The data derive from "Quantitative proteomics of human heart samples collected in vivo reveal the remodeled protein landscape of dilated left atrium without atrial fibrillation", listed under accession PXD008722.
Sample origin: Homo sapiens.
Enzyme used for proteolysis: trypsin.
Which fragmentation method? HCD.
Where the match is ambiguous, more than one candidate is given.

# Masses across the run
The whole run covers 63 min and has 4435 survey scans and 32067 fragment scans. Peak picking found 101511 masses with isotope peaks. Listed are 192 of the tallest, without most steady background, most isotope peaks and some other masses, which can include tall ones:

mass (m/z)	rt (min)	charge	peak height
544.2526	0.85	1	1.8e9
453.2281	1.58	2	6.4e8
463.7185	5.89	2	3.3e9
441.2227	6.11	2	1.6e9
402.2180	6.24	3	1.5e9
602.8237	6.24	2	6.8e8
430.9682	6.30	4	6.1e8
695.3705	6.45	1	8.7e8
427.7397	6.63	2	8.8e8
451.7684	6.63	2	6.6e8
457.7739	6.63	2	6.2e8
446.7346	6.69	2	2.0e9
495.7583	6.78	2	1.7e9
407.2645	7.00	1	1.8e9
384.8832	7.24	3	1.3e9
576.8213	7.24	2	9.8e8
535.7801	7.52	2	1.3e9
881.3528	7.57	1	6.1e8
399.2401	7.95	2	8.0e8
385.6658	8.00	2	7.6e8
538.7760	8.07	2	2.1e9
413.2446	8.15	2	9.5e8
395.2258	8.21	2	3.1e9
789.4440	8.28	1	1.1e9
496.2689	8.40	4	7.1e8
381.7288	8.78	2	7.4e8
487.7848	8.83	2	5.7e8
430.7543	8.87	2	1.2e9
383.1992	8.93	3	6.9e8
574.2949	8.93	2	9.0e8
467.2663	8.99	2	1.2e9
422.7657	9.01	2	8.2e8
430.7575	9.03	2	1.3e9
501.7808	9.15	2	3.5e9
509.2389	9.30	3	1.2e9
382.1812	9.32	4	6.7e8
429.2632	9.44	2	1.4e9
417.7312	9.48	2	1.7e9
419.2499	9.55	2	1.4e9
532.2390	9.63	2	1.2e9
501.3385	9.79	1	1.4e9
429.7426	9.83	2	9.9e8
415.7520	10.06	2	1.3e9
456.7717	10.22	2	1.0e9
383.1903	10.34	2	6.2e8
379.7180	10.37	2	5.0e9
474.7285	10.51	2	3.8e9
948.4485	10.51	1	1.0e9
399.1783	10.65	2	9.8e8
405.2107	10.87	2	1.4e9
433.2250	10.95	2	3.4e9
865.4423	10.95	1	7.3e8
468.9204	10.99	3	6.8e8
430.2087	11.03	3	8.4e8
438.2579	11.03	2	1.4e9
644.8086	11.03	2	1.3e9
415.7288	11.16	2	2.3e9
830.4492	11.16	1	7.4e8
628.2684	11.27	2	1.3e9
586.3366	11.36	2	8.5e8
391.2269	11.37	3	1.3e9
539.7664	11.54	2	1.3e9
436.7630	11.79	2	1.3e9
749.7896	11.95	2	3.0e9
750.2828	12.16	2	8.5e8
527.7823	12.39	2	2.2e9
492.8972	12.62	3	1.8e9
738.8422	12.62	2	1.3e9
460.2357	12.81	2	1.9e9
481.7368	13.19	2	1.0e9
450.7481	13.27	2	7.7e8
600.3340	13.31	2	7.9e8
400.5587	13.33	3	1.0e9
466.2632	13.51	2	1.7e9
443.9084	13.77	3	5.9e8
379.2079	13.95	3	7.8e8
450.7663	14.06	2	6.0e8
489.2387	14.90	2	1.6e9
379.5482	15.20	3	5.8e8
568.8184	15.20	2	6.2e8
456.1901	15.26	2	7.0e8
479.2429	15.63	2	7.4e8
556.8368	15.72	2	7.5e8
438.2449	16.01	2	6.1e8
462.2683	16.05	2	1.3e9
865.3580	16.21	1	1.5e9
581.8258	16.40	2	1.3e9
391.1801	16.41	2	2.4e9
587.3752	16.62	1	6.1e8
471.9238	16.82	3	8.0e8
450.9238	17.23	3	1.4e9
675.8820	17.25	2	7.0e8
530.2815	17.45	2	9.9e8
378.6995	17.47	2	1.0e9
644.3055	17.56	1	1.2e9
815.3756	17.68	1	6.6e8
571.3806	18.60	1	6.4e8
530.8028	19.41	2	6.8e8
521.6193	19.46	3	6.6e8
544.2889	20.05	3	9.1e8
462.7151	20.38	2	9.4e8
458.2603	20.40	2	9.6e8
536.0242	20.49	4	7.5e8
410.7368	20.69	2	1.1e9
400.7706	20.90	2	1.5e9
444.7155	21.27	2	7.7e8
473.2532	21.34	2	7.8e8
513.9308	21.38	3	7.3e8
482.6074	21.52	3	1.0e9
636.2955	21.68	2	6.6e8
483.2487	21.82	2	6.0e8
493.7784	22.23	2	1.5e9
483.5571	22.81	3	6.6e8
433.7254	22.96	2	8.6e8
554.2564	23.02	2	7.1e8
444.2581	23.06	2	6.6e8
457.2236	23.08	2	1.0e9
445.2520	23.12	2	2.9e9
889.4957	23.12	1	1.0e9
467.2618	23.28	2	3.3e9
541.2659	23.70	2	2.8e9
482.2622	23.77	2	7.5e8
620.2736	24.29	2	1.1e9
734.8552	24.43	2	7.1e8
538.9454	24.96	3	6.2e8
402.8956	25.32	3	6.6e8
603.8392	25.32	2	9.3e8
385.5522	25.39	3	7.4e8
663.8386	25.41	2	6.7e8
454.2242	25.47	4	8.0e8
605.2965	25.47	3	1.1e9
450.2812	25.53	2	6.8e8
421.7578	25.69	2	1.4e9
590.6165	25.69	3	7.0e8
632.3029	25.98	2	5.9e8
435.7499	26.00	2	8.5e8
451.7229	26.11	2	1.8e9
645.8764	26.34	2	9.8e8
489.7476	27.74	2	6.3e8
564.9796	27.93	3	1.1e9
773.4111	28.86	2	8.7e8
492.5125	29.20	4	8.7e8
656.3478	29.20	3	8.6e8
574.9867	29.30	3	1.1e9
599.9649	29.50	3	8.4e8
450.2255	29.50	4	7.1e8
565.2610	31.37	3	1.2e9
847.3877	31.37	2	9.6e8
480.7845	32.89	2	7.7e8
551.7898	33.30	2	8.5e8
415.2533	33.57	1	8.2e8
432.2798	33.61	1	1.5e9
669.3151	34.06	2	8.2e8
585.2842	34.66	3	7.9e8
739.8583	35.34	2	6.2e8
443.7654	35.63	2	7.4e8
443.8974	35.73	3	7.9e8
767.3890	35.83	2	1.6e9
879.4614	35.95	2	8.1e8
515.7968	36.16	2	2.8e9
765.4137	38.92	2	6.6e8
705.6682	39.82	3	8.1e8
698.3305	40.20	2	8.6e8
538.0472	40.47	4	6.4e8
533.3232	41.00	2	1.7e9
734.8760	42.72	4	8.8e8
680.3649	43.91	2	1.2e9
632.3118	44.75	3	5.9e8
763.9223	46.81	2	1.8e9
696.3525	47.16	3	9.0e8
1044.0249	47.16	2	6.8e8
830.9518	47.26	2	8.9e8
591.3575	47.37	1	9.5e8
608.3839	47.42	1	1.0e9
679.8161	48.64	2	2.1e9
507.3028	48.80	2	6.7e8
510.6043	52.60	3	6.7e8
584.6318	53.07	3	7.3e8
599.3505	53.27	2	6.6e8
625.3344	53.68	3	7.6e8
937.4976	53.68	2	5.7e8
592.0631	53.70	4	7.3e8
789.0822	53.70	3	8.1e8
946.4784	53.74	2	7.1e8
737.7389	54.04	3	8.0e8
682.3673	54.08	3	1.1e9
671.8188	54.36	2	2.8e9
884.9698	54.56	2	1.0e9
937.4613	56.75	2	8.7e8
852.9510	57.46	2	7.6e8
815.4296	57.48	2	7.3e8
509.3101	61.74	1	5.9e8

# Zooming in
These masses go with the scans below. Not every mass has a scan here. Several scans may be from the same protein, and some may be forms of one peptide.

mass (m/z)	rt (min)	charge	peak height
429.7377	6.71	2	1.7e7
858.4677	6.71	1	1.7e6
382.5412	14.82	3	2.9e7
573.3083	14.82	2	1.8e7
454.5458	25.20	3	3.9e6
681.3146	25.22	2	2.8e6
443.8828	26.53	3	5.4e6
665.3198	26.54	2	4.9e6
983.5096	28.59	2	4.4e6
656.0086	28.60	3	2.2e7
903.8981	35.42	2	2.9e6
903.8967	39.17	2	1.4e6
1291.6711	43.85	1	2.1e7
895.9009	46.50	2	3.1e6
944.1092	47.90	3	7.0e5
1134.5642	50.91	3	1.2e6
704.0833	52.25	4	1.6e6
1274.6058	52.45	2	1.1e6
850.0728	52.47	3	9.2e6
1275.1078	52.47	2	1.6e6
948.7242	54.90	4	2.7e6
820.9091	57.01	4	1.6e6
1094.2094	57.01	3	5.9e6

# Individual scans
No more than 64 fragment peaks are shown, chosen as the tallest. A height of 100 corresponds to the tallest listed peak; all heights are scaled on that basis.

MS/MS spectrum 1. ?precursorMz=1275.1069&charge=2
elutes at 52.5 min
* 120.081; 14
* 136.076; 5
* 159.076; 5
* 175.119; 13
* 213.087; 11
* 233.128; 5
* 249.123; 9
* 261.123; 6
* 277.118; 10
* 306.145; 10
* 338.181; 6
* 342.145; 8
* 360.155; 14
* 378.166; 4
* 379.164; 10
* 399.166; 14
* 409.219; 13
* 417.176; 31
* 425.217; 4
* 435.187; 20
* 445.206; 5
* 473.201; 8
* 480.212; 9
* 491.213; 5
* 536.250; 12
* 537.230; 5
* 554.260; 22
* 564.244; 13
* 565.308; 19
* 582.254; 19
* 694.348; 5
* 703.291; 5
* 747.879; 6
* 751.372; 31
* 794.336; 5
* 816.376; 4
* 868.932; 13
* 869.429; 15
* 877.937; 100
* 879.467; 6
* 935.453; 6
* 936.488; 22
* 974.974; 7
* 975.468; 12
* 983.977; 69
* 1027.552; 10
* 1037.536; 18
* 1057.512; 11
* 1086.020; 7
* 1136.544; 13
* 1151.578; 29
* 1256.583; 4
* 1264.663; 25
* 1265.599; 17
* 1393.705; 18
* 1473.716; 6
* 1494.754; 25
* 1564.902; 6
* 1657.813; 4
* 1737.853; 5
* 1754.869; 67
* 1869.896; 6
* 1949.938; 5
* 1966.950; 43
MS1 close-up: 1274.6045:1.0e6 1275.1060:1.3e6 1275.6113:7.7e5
Best hit: EFTGFPDPYTELNTGKGEGVAYR isolated at M+1
P(correct): 0.99
Peak identities: y16²⁺ 877.937, y18²⁺ 983.977, y16 1754.869, y18 1966.950, b4-H2O 417.176, y7 751.372, y11 1151.578, y14 1494.754, y12 1264.663, a5 554.260, y9 936.488, b4 435.187, b5 582.254, y5 565.308, y10 1037.536, y13 1393.705, parent-H2O²⁺ 1265.599, y16-NH3²⁺ 869.429, immonium F 120.081, b3-H2O 360.155, y21²⁺ 1136.544, b5-H2O 564.244, y16-H2O²⁺ 868.932, y3 409.219, y1 175.119, y18-NH3²⁺ 975.468, y19²⁺ 1057.512, PD internal 213.087, b2 277.118, FTG internal 306.145, a2 249.123, PDPY internal 473.201, y20²⁺ 1086.020, y18-H2O²⁺ 974.974, y17 1869.896, y14²⁺ 747.879, PY internal 261.123, y8 879.467, y2 338.181, y17²⁺ 935.453, PYTE internal 491.213, y16-NH3 1737.853, PDPYTE internal 703.291, y18-NH3 1949.938, PY-CO internal 233.128, TG internal 159.076, immonium Y 136.076, y6 694.348, b7 794.336, y15 1657.813, b3 378.166

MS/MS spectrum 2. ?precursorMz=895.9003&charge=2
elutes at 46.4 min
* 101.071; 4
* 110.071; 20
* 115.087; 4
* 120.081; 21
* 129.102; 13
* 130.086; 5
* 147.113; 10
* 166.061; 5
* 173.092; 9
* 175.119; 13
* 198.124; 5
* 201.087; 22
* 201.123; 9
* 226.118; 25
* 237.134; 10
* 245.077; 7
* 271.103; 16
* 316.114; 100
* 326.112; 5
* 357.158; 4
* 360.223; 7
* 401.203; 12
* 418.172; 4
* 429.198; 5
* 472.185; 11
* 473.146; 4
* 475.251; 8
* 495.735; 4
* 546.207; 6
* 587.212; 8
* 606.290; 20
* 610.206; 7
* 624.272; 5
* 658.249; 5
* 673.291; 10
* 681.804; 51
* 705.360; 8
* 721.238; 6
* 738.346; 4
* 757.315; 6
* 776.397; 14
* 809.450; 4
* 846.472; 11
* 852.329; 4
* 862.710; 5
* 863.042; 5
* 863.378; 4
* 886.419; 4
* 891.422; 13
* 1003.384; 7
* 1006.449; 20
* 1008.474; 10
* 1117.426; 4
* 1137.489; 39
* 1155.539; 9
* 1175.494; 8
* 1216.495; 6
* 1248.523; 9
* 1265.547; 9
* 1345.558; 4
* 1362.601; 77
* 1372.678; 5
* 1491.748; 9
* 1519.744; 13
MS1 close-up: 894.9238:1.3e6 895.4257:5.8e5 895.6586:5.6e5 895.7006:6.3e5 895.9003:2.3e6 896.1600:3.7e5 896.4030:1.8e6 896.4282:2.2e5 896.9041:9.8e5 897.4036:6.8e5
Best hit: AEDLPQMDDAVMDNVK
P(correct): 0.99
Peak identities: b3 316.114, y12 1362.601, y12²⁺ 681.804, y10 1137.489, PQ internal 226.118, b2 201.087, y5 606.290, y9 1006.449, y7 776.397, y1-H2O 129.102, y8 891.422, a4 401.203, PQMD internal 472.185, y12-NH3²⁺ 673.291, y1 147.113, a2 173.092, y11 1265.547, y11-NH3 1248.523, y4 475.251, y6 705.360, PQMDD internal 587.212, ED internal 245.077, y3 360.223, PQMDDA internal 658.249, y1-NH3 130.086, b4 429.198, PQ-CO internal 198.124, y11-H2O²⁺ 624.272, PQM internal 357.158, y13²⁺ 738.346, immonium Q 101.071

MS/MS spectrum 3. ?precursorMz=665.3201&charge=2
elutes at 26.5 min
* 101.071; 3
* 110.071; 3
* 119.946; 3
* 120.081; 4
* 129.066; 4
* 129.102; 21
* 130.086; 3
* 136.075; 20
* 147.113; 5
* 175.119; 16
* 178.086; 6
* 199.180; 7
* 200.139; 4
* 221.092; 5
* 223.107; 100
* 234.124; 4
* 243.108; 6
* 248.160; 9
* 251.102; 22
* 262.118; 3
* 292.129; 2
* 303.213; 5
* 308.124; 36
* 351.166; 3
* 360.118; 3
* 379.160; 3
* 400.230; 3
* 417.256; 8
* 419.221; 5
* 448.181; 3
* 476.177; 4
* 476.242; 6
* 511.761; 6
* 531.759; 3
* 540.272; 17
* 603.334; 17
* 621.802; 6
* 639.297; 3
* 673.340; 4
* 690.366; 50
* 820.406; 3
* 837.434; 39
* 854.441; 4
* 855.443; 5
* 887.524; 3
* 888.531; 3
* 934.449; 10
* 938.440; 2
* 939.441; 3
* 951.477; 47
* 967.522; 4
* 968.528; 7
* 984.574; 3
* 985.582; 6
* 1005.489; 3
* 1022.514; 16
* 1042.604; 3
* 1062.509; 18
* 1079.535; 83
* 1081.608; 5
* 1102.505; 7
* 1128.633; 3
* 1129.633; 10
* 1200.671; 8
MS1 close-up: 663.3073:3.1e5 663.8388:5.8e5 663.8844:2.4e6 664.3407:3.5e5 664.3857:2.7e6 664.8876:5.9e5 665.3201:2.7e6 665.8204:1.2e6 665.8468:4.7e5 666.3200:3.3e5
Best hit: SYGANFSWNKR
P(correct): 0.99
Peak identities: a2 223.107, y9 1079.535, y5 690.366, y7 951.477, y6 837.434, b3 308.124, b2 251.102, immonium Y 136.075, y9-NH3 1062.509, y9²⁺ 540.272, y4 603.334, y8 1022.514, y1 175.119, y7-NH3 934.449, y3 417.256, GAN internal 243.108, y7²⁺ 476.242, y8²⁺ 511.761, y10²⁺ 621.802, y2 303.213, y6²⁺ 419.221, YG internal 221.092, immonium F 120.081, y5-NH3 673.340, NF-CO internal 234.124, GA internal 129.066, b5-NH3 476.177, y6-NH3 820.406, y8-NH3 1005.489, b4 379.160, a4 351.166, y9-NH3²⁺ 531.759, y3-NH3 400.230, GA-CO internal 101.071, NF internal 262.118, YGA internal 292.129

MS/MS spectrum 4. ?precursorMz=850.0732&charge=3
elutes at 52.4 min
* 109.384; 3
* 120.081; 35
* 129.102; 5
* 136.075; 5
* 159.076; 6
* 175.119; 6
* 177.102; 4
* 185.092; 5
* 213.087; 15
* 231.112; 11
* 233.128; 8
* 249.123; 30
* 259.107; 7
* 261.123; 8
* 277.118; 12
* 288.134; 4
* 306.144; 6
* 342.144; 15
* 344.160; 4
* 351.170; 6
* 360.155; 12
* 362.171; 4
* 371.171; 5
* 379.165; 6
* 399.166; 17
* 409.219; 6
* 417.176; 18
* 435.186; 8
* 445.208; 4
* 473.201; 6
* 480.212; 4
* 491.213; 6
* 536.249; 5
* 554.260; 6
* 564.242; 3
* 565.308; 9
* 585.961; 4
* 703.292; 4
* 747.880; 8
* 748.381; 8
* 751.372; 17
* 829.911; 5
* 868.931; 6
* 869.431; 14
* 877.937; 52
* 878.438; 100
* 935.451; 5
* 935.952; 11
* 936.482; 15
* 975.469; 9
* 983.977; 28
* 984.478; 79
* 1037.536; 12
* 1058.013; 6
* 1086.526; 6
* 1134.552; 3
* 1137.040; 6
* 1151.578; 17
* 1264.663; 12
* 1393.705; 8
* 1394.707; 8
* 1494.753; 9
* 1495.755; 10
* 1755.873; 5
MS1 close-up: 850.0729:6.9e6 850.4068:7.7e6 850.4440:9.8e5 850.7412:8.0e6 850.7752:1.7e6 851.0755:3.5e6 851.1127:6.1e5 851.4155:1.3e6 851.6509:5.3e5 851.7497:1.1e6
Best hit: EFTGFPDPYTELNTGKGEGVAYR
P(correct): 0.99
Peak identities: y16²⁺ M+1 878.438, y16²⁺ 877.937, immonium F 120.081, a2 249.123, y18²⁺ 983.977, b4-H2O 417.176, y11 1151.578, y7 751.372, y9 936.482, PD internal 213.087, y16-NH3²⁺ 869.431, b2 277.118, y12 1264.663, y10 1037.536, b3-H2O 360.155, y17²⁺ M+1 935.952, y14 M+1 1495.755, y14 1494.753, y5 565.308, y18-NH3²⁺ 975.469, y14²⁺ M+1 748.381, PY-CO internal 233.128, PY internal 261.123, y13 M+1 1394.707, b4 435.186, y14²⁺ 747.880, y13 1393.705, b2-H2O 259.107, FTG internal 306.144, TG internal 159.076, PYTE internal 491.213, y1 175.119, y3 409.219, PDPY internal 473.201, y16-H2O²⁺ 868.931, y17²⁺ 935.451, PD-CO internal 185.092, immonium Y 136.075, PYT-H2O internal 344.160, PYT internal 362.171, FTG-H2O internal 288.134, PDPYTE internal 703.292, b5-H2O 564.242, y11-NH3 1134.552

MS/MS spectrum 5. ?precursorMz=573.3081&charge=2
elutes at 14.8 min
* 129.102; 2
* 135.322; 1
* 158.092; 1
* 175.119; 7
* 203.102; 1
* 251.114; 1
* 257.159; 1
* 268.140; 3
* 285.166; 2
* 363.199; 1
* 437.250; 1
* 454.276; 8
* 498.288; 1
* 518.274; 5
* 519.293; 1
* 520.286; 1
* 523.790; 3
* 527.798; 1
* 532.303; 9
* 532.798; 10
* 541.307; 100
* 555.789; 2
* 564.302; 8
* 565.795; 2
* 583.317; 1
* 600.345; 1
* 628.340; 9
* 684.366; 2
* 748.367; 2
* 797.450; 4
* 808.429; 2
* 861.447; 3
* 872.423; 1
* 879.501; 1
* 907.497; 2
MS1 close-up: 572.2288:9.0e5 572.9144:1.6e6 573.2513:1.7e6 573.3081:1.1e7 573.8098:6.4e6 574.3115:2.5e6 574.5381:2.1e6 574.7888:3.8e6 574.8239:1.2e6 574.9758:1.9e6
Best hit: QRLTEPM(+15.99)VR
P(correct): 0.99
Peak identities: parent-CH4SO²⁺ 541.307, b5 628.340, y4-CH4SO 454.276, parent-H2O²⁺ 564.302, y1 175.119, y4 518.274, y7-CH4SO 797.450, b2-NH3 268.140, y7 861.447, b7-CH4SO 808.429, b2 285.166, y6-CH4SO 684.366, b8-CH4SO 907.497, y6 748.367, a5 600.345, b7 872.423, y1-NH3 158.092, b6²⁺ 363.199, y2-NH3 257.159, y5-CH4SO 583.317

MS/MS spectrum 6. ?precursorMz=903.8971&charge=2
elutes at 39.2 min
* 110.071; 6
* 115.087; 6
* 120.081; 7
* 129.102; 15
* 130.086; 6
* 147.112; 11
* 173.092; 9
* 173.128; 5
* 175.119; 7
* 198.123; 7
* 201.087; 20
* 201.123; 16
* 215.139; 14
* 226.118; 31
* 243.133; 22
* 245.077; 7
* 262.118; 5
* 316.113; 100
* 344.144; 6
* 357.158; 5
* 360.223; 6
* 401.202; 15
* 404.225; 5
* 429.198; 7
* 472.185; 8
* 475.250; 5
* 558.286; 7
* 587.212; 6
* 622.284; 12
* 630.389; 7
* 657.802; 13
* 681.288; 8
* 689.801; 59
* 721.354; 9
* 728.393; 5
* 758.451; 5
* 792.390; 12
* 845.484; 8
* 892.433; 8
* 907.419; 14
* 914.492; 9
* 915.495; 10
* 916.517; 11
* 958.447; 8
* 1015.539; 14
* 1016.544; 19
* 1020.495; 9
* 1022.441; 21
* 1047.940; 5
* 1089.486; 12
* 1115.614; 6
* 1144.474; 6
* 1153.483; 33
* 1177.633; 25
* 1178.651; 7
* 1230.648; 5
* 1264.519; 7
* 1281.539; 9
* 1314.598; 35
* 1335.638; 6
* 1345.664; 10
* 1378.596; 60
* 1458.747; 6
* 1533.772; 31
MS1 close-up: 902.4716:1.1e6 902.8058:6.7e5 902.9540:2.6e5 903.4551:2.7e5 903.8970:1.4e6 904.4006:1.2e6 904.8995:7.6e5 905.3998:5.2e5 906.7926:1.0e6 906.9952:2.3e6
Compared with scan 2, this peptide measures about 15.99 Da heavier. The peaks in common include that scan's b2, b3, b4, y1, y3 and y4. Shifted by that mass: that scan's y5 to 622.284, y6 to 721.354, y7 to 792.390, y8 to 907.419, y9 to 1022.441.
Best hit: AEDLPQMDDAVM(+15.99)DNVK
P(correct): 0.99
Peak identities: b3 316.113, y12 1378.596, y12²⁺ 689.801, y12-CH4SO 1314.598, y10 1153.483, PQ internal 226.118, y9 1022.441, b2 201.087, a4 401.202, y1-H2O 129.102, y8 907.419, y12-CH4SO²⁺ 657.802, y10-CH4SO 1089.486, y7 792.390, y5 622.284, y1 147.112, a2 173.092, y11 1281.539, y6 721.354, PQMD internal 472.185, y12-NH3²⁺ 681.288, y9-CH4SO 958.447, y11-NH3 1264.519, PQ-CO internal 198.123, ED internal 245.077, y5-CH4SO 558.286, b4 429.198, PQMDD internal 587.212, y3 360.223, y1-NH3 130.086, y7-CH4SO 728.393, PQM internal 357.158, y4 475.250

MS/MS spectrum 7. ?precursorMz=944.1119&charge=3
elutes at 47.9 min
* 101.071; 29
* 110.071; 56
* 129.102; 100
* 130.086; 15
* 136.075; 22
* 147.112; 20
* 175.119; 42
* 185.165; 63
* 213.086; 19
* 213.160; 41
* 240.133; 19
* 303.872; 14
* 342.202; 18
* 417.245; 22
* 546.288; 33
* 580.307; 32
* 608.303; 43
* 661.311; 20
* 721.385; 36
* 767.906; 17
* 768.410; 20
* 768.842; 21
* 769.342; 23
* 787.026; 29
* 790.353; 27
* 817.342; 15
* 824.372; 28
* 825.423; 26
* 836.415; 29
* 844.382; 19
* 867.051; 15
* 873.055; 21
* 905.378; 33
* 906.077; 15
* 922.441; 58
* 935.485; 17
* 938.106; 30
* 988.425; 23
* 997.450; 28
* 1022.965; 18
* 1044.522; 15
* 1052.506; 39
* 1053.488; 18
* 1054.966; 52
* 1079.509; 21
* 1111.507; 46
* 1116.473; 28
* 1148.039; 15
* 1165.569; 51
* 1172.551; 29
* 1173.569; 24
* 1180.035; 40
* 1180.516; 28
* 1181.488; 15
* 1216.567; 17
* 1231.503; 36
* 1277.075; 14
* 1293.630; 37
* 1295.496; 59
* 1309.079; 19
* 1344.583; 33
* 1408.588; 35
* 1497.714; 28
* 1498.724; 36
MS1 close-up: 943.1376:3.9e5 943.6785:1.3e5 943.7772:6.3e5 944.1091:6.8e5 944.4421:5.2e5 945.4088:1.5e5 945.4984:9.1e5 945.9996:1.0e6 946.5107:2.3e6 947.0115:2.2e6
Best hit: LVEEHLDSEIQKLDQM(+15.99)DEDELER isolated at M+1
P(correct): 0.99
Peak identities: a2 185.165, y10 1295.496, parent-CH4SO³⁺ 922.441, immonium H 110.071, y17²⁺ 1054.966, b10 1165.569, y18²⁺ 1111.507, b5 608.303, y1 175.119, b2 213.160, y19²⁺ 1180.035, b11 1293.630, b6 721.385, y10-CH4SO 1231.503, y11 1408.588, y11-CH4SO 1344.583, y7 905.378, y4 546.288, a5 580.307, parent-NH3³⁺ 938.106, b7 836.415, immonium Q 101.071, y16²⁺ 997.450, y9-CH4SO 1116.473, y6 790.353, b14²⁺ 825.423, y12²⁺ M+1 769.342, y8-CH4SO 988.425, y3 417.245, y12²⁺ 768.842, y21³⁺ 873.055, y18-CH4SO²⁺ 1079.509, y5 661.311, b13²⁺ M+1 768.410, y21²⁺ 1309.079, y17-CH4SO²⁺ 1022.965, b3 342.202, b13²⁺ 767.906, y22³⁺ 906.077, y19-CH4SO²⁺ 1148.039, y21-CH4SO²⁺ 1277.075

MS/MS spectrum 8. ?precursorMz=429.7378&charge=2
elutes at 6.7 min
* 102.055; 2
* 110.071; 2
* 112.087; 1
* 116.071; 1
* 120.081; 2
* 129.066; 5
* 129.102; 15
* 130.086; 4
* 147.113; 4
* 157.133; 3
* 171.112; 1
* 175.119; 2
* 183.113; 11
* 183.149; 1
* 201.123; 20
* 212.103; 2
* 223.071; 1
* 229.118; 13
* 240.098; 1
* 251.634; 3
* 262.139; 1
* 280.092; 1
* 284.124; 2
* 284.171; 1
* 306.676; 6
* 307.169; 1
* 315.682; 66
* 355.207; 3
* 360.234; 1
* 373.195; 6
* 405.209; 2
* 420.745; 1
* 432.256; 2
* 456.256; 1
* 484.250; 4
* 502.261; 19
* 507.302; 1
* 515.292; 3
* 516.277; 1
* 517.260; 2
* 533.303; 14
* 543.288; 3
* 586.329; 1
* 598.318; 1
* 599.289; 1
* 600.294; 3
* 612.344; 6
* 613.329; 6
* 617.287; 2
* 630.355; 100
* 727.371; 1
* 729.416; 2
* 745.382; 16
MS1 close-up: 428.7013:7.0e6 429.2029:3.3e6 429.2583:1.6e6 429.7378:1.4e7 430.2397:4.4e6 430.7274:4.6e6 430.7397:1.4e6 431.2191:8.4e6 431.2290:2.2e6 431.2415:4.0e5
Best hit: IDPTREK
P(correct): 0.99
Peak identities: y5 630.355, y5²⁺ 315.682, a2 201.123, y6 745.382, y1-H2O 129.102, y4 533.303, b2 229.118, y6²⁺ 373.195, y5-H2O 612.344, y5-NH3 613.329, y5-H2O²⁺ 306.676, y1 147.113, y1-NH3 130.086, PTRE internal 484.250, y4-H2O 515.292, PTR internal 355.207, y3 432.256, immonium E 102.055, immonium R-NH3 112.087, y5-NH3²⁺ 307.169, y4-NH3 516.277, y6-H2O 727.371

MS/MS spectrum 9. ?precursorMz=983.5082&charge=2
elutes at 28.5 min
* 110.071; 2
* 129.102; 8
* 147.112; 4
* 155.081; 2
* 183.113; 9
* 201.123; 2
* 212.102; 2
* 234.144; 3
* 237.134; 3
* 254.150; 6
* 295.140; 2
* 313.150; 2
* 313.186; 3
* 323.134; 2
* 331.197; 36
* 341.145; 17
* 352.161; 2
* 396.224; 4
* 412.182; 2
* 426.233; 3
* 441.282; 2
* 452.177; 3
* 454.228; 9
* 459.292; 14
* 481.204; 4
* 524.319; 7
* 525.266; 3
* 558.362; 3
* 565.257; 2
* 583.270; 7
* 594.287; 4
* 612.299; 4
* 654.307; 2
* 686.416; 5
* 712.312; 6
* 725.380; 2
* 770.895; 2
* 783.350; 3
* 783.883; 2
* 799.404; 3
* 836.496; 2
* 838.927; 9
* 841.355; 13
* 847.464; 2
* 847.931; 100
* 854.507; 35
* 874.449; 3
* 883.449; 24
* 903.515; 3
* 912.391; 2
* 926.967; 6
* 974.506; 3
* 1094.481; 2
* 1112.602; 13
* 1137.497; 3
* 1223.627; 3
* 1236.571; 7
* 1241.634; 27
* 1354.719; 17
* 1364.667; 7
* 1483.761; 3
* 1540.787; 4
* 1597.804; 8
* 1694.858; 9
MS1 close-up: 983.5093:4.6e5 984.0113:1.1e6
Best hit: ISAPGGEIEEEPAGAVKPSK
P(correct): 0.99
Peak identities: y17²⁺ 847.931, y3 331.197, y9 854.507, y12 1241.634, y18²⁺ 883.449, y13 1354.719, PGGE internal 341.145, y4 459.292, y11 1112.602, y17 1694.858, y17-H2O²⁺ 838.927, b2-H2O 183.113, PGGEI internal 454.228, y1-H2O 129.102, y16 1597.804, PGGEIE internal 583.270, PAGAVK internal 524.319, b3-H2O 254.150, y19²⁺ 926.967, y7 686.416, y1 147.112, b7 612.299, PAGAV internal 396.224, b7-H2O 594.287, y15 1540.787, y14 1483.761, y12-H2O 1223.627, parent-H2O²⁺ 974.506, b5 426.233, y16²⁺ 799.404, y5 558.362, y18-H2O²⁺ 874.449, y3-H2O 313.186, y2 234.144, PGG internal 212.102, b8 725.380, SAPG internal 313.150, y4-H2O 441.282, PG internal 155.081, y9-H2O 836.496, b2 201.123, y15²⁺ 770.895

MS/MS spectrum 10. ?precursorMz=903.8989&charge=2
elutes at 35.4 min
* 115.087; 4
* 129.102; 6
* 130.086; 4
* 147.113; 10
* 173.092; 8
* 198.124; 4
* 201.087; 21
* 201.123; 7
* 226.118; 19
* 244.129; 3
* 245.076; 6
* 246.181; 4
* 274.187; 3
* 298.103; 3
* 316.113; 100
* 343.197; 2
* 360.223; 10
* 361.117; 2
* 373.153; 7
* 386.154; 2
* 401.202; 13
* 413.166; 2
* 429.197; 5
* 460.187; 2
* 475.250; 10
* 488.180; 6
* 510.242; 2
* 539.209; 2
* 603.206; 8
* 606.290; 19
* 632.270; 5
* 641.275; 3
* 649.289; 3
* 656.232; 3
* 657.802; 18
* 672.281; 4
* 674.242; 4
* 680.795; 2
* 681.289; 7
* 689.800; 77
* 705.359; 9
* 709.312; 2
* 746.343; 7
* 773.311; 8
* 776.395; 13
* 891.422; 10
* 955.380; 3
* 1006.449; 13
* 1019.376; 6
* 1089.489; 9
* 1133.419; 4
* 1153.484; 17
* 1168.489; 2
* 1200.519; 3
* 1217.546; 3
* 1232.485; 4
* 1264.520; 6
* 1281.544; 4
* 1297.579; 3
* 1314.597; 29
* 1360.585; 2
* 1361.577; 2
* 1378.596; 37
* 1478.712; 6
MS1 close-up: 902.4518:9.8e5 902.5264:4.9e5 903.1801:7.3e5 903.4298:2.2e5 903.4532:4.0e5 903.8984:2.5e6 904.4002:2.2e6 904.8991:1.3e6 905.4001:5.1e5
The same precursor as scan 6, but 4 min earlier. A modification may sit on another residue here, which would move the fragments between the two sites. Shared peaks include that scan's b4, y1, y3, y4, y10, y11, y12 and y12²⁺.
Best hit: AEDLPQM(+15.99)DDAVMDNVK
P(correct): 0.99
Peak identities: b3 316.113, y12²⁺ 689.800, y12 1378.596, y12-CH4SO 1314.597, b2 201.087, y5 606.290, PQ internal 226.118, y12-CH4SO²⁺ 657.802, y10 1153.484, y9 1006.449, a4 401.202, y7 776.395, y3 360.223, y4 475.250, y8 891.422, y1 147.113, y10-CH4SO 1089.489, y6 705.359, a2 173.092, PQM(+15.99)DD internal 603.206, y13²⁺ 746.343, y12-NH3²⁺ 681.289, PQM(+15.99) internal 373.153, y11-NH3 1264.520, PQM(+15.99)D internal 488.180, ED internal 245.076, y1-H2O 129.102, b4 429.197, y11-H2O²⁺ 632.270, PQM(+15.99)DDA internal 674.242, y1-NH3 130.086, y11 1281.544, PQ-CO internal 198.124, y2 246.181, y11²⁺ 641.275, b3-H2O 298.103, y11-CH4SO 1217.546, y12-H2O²⁺ 680.795, MDN internal 361.117, y12-NH3 1361.577, y3-NH3 343.197, y12-H2O 1360.585, VMDN internal 460.187

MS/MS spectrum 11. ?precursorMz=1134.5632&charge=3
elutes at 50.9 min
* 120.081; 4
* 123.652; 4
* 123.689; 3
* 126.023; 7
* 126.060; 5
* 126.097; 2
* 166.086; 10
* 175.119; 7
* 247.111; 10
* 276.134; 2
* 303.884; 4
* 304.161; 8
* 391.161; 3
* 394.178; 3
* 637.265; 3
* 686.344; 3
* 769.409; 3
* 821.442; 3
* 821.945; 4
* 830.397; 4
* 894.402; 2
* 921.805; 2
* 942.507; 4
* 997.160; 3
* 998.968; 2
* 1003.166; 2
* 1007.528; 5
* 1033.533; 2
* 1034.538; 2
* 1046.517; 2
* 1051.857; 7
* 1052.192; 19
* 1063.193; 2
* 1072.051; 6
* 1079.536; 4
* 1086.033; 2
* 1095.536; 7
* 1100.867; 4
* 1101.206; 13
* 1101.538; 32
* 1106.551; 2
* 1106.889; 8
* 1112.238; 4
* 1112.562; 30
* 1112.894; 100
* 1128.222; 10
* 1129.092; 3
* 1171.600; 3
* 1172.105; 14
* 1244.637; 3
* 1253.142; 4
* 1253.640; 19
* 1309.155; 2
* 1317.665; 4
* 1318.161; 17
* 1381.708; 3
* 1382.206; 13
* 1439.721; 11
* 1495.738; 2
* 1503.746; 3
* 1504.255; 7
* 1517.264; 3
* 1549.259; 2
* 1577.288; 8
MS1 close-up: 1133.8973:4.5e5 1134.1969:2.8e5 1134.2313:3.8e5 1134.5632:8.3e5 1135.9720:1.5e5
Best hit: VM(+15.99)FQDKEYSIEEIEAGRIPNPHLGPVEER isolated at M+3
P(correct): 0.85
Peak identities: y22²⁺ M+1 1253.640, y23²⁺ M+1 1318.161, y21²⁺ M+1 1172.105, y24²⁺ M+1 1382.206, b2 247.111, y2 304.161, y1 175.119, y15²⁺ M+1 821.945, y22²⁺ 1253.142, y23²⁺ 1317.665, immonium F 120.081, y17²⁺ 942.507, y11 1244.637, y6 686.344, y21²⁺ 1171.600, b3 394.178, y24²⁺ 1381.708, b5 637.265, y15²⁺ 821.442, b7 894.402, y9 M+1 1034.538, y23-NH3²⁺ 1309.155, y9 1033.533

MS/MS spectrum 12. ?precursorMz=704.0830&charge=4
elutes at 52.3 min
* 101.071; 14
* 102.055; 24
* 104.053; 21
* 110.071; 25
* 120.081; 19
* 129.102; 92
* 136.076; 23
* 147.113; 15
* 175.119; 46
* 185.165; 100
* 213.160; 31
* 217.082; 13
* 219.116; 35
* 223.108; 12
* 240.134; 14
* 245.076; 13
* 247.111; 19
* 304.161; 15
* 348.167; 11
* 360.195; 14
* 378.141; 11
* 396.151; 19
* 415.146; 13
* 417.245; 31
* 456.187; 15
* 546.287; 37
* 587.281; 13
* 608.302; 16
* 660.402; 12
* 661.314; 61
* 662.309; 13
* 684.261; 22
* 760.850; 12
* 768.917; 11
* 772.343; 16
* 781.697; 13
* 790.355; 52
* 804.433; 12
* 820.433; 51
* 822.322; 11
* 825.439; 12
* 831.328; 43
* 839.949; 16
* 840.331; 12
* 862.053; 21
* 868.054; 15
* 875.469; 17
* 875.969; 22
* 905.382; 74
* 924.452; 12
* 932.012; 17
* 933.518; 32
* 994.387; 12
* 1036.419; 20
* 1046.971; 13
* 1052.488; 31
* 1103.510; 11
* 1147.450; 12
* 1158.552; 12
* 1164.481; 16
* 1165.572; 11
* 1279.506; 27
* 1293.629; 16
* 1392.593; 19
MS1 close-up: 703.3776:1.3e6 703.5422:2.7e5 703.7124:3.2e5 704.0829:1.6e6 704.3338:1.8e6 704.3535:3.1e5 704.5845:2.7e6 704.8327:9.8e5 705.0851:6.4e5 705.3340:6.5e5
Best hit: LVEEHLDSEIQKLDQMDEDELER
P(correct): 0.99
Peak identities: a2 185.165, y7 905.382, y5 661.314, y6 790.355, y1 175.119, y4 546.287, b9 1052.488, b2 213.160, y3 417.245, y10 1279.506, immonium H 110.071, immonium E 102.055, immonium M 104.053, y8 1036.419, EEH internal 396.151, y11 1392.593, y6-H2O 772.343, y9 1164.481, b5 608.302, b11 1293.629, y2 304.161, immonium Q 101.071, DE internal 245.076, SE internal 217.082, y17²⁺ 1046.971, y19³⁺ 781.697, y9-NH3 1147.450, y12²⁺ 760.850, y18²⁺ 1103.510, b10 1165.572, EEH-H2O internal 378.141

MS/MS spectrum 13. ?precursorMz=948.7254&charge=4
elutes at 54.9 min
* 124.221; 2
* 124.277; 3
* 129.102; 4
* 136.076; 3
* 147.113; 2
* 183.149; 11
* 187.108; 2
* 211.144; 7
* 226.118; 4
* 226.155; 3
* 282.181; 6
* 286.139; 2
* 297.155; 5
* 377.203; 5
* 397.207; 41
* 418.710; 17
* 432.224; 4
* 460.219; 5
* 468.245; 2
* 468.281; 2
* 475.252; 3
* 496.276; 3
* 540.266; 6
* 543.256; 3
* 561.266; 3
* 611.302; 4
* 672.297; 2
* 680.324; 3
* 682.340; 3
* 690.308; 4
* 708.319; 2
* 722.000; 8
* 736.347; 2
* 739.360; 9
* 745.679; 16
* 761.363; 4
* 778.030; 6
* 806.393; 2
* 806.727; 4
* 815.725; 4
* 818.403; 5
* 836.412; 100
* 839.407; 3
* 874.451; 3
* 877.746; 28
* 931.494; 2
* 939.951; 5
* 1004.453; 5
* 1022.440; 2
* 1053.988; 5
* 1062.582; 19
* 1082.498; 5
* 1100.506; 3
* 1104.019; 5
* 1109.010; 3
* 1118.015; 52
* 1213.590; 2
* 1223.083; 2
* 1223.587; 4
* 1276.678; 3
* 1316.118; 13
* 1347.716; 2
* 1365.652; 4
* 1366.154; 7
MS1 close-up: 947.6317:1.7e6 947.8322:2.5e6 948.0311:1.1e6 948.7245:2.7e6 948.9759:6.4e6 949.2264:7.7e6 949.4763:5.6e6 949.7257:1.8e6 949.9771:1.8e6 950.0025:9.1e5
Best hit: (-17.03)-QDLPKDC(+57.02)FIIYQGHHGDVGAPIADVILPGAAYTEK
P(correct): 0.98
Peak identities: y8 836.412, b20²⁺ 1118.015, PIAD internal 397.207, b24³⁺ 877.746, y10 1062.582, y8²⁺ 418.710, b20³⁺ 745.679, b24²⁺ 1316.118, LP-CO internal 183.149, y7 739.360, b19³⁺ 722.000, b25²⁺ M+1 1366.154, LP internal 211.144, y4 540.266, b21³⁺ 778.030, API internal 282.181, b18²⁺ 1053.988, b19²⁺ 1082.498, y3 377.203, PGAAY internal 460.219, PGAA internal 297.155, b17²⁺ 1004.453, y8-H2O 818.403, b22³⁺ 815.725, y5 611.302, b22²⁺ M+1 1223.587, PKDC(+57.02)FI internal 761.363, b25²⁺ 1365.652, y1-H2O 129.102, GAP internal 226.118, y6 682.340, PIADV internal 496.276, b9 1100.506, PK internal 226.155, y12 1276.678, b23³⁺ 839.407, b20-H2O²⁺ 1109.010, b6 680.324, y9²⁺ 475.252, immonium Y 136.076, PGAAYT internal 561.266, b10 1213.590, y1 147.113, b22²⁺ 1223.083, y13 1347.716, y9-H2O 931.494, ADV internal 286.139

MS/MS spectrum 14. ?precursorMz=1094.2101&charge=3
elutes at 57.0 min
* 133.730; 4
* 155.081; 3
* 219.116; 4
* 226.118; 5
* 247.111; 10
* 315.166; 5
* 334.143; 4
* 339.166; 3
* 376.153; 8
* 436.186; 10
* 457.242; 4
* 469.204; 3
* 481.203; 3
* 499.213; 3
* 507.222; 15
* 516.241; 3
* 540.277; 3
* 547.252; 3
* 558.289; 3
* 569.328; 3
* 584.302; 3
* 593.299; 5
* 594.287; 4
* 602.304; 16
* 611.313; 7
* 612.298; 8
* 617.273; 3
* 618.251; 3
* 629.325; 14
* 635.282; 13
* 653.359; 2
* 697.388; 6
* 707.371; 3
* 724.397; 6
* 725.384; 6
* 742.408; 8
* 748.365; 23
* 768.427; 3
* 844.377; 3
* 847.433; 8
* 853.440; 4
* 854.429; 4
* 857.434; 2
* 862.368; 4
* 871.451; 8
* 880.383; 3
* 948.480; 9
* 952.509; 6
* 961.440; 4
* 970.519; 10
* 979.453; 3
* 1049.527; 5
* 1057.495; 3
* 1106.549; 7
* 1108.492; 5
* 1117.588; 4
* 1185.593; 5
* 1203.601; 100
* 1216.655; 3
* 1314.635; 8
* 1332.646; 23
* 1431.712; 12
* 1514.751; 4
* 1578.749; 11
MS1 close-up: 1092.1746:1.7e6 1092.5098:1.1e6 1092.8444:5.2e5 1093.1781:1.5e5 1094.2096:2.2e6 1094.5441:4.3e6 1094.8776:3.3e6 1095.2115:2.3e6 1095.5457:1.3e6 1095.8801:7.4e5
Best hit: ATAASNLIEVFVDGQSVM(+15.99)VEPGTTVLQAC(+57.02)EK
P(correct): 0.99
Peak identities: y11 1203.601, y12 1332.646, y6 748.365, y11²⁺ 602.304, y4 507.222, b7 629.325, y5 635.282, y13 1431.712, y14 1578.749, b10 970.519, VM(+15.99) internal 247.111, y3 436.186, y8 948.480, M(+15.99)VE internal 376.153, b9 871.451, y7 847.433, b7-NH3 612.298, b8 742.408, b7-H2O 611.313, y10 1106.549, b8-H2O 724.397, b10-H2O 952.509, b8-NH3 725.384, b4 315.166, b3-H2O 226.118, y11-H2O 1185.593, y9 1049.527, y11-H2O²⁺ 593.299, b11 1117.588, SVM(+15.99) internal 334.143, y14-CH4SO 1514.751, VM(+15.99)-CO internal 219.116, b9-NH3 854.429, b9-H2O 853.440, y5-NH3 618.251, b2-H2O 155.081, PGTTVL internal 569.328, b12 1216.655, b6-NH3 499.213, b6 516.241, y5-H2O 617.273

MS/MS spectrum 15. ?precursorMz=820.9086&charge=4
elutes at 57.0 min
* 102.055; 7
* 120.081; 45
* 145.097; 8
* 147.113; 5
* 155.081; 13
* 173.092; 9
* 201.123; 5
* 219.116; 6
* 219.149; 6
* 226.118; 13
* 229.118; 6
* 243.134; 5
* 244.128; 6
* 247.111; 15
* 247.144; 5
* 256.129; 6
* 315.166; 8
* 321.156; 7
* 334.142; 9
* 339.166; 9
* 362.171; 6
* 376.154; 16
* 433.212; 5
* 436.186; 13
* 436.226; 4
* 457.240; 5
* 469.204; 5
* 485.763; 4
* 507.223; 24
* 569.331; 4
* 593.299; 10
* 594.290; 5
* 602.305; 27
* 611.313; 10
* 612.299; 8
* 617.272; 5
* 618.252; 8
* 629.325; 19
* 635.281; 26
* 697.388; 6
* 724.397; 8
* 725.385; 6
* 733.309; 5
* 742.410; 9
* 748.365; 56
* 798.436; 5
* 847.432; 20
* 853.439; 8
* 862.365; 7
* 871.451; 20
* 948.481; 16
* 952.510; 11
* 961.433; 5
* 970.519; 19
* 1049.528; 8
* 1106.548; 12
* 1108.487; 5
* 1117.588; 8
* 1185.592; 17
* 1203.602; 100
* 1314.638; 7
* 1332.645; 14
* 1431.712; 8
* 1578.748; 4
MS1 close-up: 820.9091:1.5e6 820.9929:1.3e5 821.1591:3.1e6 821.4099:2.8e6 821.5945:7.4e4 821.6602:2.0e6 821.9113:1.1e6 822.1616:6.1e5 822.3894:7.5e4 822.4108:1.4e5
Same neutral mass as scan 14, at another charge and at about the same time. The peaks in common include scan 14's y8, y9, y10, y11, y11²⁺, y12, y13 and y14.
Best hit: ATAASNLIEVFVDGQSVM(+15.99)VEPGTTVLQAC(+57.02)EK
P(correct): 0.99
Peak identities: y11 1203.602, y6 748.365, immonium F 120.081, y11²⁺ 602.305, y5 635.281, y4 507.223, b9 871.451, y7 847.432, b10 970.519, b7 629.325, y11-H2O 1185.592, y8 948.481, M(+15.99)VE internal 376.154, VM(+15.99) internal 247.111, y12 1332.645, y3 436.186, b2-H2O 155.081, b3-H2O 226.118, y10 1106.548, b10-H2O 952.510, y11-H2O²⁺ 593.299, b7-H2O 611.313, b2 173.092, b8 742.410, SVM(+15.99) internal 334.142, b7-NH3 612.299, y5-NH3 618.252, a2 145.097, b4 315.166, b11 1117.588, y13 1431.712, b8-H2O 724.397, b9-H2O 853.439, y9 1049.528, immonium E 102.055, VM(+15.99)-CO internal 219.116, b8-NH3 725.385, VF-CO internal 219.149, PGT internal 256.129, FVD internal 362.171, EV internal 229.118, b3 244.128, TV internal 201.123, y5-H2O 617.272, VF internal 247.144, SVM(+15.99)V internal 433.212, y1 147.113, IE internal 243.134, PGTTVL internal 569.331, y14 1578.748

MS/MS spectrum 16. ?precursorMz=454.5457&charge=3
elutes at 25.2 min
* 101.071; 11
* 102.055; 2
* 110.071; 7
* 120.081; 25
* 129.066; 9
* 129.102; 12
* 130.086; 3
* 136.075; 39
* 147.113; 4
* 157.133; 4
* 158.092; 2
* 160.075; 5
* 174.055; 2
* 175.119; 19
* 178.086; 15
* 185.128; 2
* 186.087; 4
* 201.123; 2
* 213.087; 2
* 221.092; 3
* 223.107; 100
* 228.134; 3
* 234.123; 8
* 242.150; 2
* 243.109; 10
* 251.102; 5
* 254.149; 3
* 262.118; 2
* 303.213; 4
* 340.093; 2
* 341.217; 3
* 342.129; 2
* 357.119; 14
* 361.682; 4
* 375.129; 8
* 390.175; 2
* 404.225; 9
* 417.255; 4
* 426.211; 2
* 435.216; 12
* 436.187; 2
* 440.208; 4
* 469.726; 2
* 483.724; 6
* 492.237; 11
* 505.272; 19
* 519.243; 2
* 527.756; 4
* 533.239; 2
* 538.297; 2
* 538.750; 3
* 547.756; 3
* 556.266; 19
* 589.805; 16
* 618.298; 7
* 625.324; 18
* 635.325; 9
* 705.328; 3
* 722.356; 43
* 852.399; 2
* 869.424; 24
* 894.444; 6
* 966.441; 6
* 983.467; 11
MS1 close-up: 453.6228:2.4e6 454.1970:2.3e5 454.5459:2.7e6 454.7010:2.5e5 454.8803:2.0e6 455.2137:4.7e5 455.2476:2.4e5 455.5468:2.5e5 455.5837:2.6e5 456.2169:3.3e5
Compared with scan 3, the neutral mass is about 31.99 Da heavier. Recurring here: that scan's b2, y1, y2 and y3. Moved by the same mass, divided by the ion's charge: that scan's y4 to 635.325, y5 to 722.356, y6 to 869.424, y6²⁺ to 435.216, y7 to 983.467.
Best hit: SYGANFSW(+31.99)NKR
P(correct): 0.90
Peak identities: a2 223.107, y5 722.356, immonium Y 136.075, immonium F 120.081, y6 869.424, y1 175.119, y9²⁺ 556.266, y6²⁺ 435.216, y7 983.467, y7²⁺ 492.237, GA-CO internal 101.071, GAN internal 243.109, GA internal 129.066, y4 635.325, NF-CO internal 234.123, y4-NH3 618.298, y7-NH3²⁺ 483.724, y7-NH3 966.441, b2 251.102, y5²⁺ 361.682, y8²⁺ 527.756, y3 417.255, y2 303.213, AN internal 186.087, y9-NH3²⁺ 547.756, y5-NH3 705.328, YG internal 221.092, y8-NH3²⁺ 519.243, y6-NH3 852.399, y6-H2O²⁺ 426.211, NF internal 262.118, y1-NH3 158.092, GANF internal 390.175

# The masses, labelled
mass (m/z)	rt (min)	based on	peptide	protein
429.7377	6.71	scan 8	IDPTREK	COA3
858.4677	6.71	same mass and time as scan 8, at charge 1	IDPTREK	COA3
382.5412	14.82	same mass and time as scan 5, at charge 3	QRLTEPM(+15.99)VR	NDUFS1
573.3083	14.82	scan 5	QRLTEPM(+15.99)VR	NDUFS1
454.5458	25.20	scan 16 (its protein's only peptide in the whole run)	SYGANFSW(+31.99)NKR	NDUFS4 (rests on one peptide)
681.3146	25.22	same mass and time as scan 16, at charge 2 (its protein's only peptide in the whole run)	SYGANFSW(+31.99)NKR	NDUFS4 (rests on one peptide)
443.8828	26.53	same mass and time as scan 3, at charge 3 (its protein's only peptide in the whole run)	SYGANFSWNKR	NDUFS4 (rests on one peptide)
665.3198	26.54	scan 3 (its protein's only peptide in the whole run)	SYGANFSWNKR	NDUFS4 (rests on one peptide)
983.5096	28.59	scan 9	ISAPGGEIEEEPAGAVKPSK	DYSF
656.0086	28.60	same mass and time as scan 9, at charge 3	ISAPGGEIEEEPAGAVKPSK	DYSF
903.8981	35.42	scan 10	AEDLPQM(+15.99)DDAVMDNVK	DYSF
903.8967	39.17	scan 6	AEDLPQMDDAVM(+15.99)DNVK	DYSF
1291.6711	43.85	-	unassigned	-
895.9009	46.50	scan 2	AEDLPQMDDAVMDNVK	DYSF
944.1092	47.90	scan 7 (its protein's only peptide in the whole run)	LVEEHLDSEIQKLDQM(+15.99)DEDELER isolated at M+1	TXNDC9 (rests on one peptide)
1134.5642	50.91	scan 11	VM(+15.99)FQDKEYSIEEIEAGRIPNPHLGPVEER isolated at M+3	DYSF
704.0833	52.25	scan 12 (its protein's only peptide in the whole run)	LVEEHLDSEIQKLDQMDEDELER	TXNDC9 (rests on one peptide)
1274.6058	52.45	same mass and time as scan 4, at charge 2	EFTGFPDPYTELNTGKGEGVAYR	DYSF
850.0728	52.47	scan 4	EFTGFPDPYTELNTGKGEGVAYR	DYSF
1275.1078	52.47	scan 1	EFTGFPDPYTELNTGKGEGVAYR isolated at M+1	DYSF
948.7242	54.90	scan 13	(-17.03)-QDLPKDC(+57.02)FIIYQGHHGDVGAPIADVILPGAAYTEK	NDUFS1
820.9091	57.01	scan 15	ATAASNLIEVFVDGQSVM(+15.99)VEPGTTVLQAC(+57.02)EK	NDUFS1
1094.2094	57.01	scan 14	ATAASNLIEVFVDGQSVM(+15.99)VEPGTTVLQAC(+57.02)EK	NDUFS1

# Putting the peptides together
- Scans 1, 2, 4, 6, 9, 10 and 11: 4 peptides of Dysferlin (DYSF, O75923). These scans cover residues 388-403, 485-504, 531-553 and 1721-1749 of its 2080 residues.
- Scans 5, 13, 14 and 15: 3 peptides of NADH-ubiquinone oxidoreductase 75 kDa subunit, mitochondrial (NDUFS1, P28331). These scans cover residues 25-55, 300-308 and 558-592 of its 727 residues.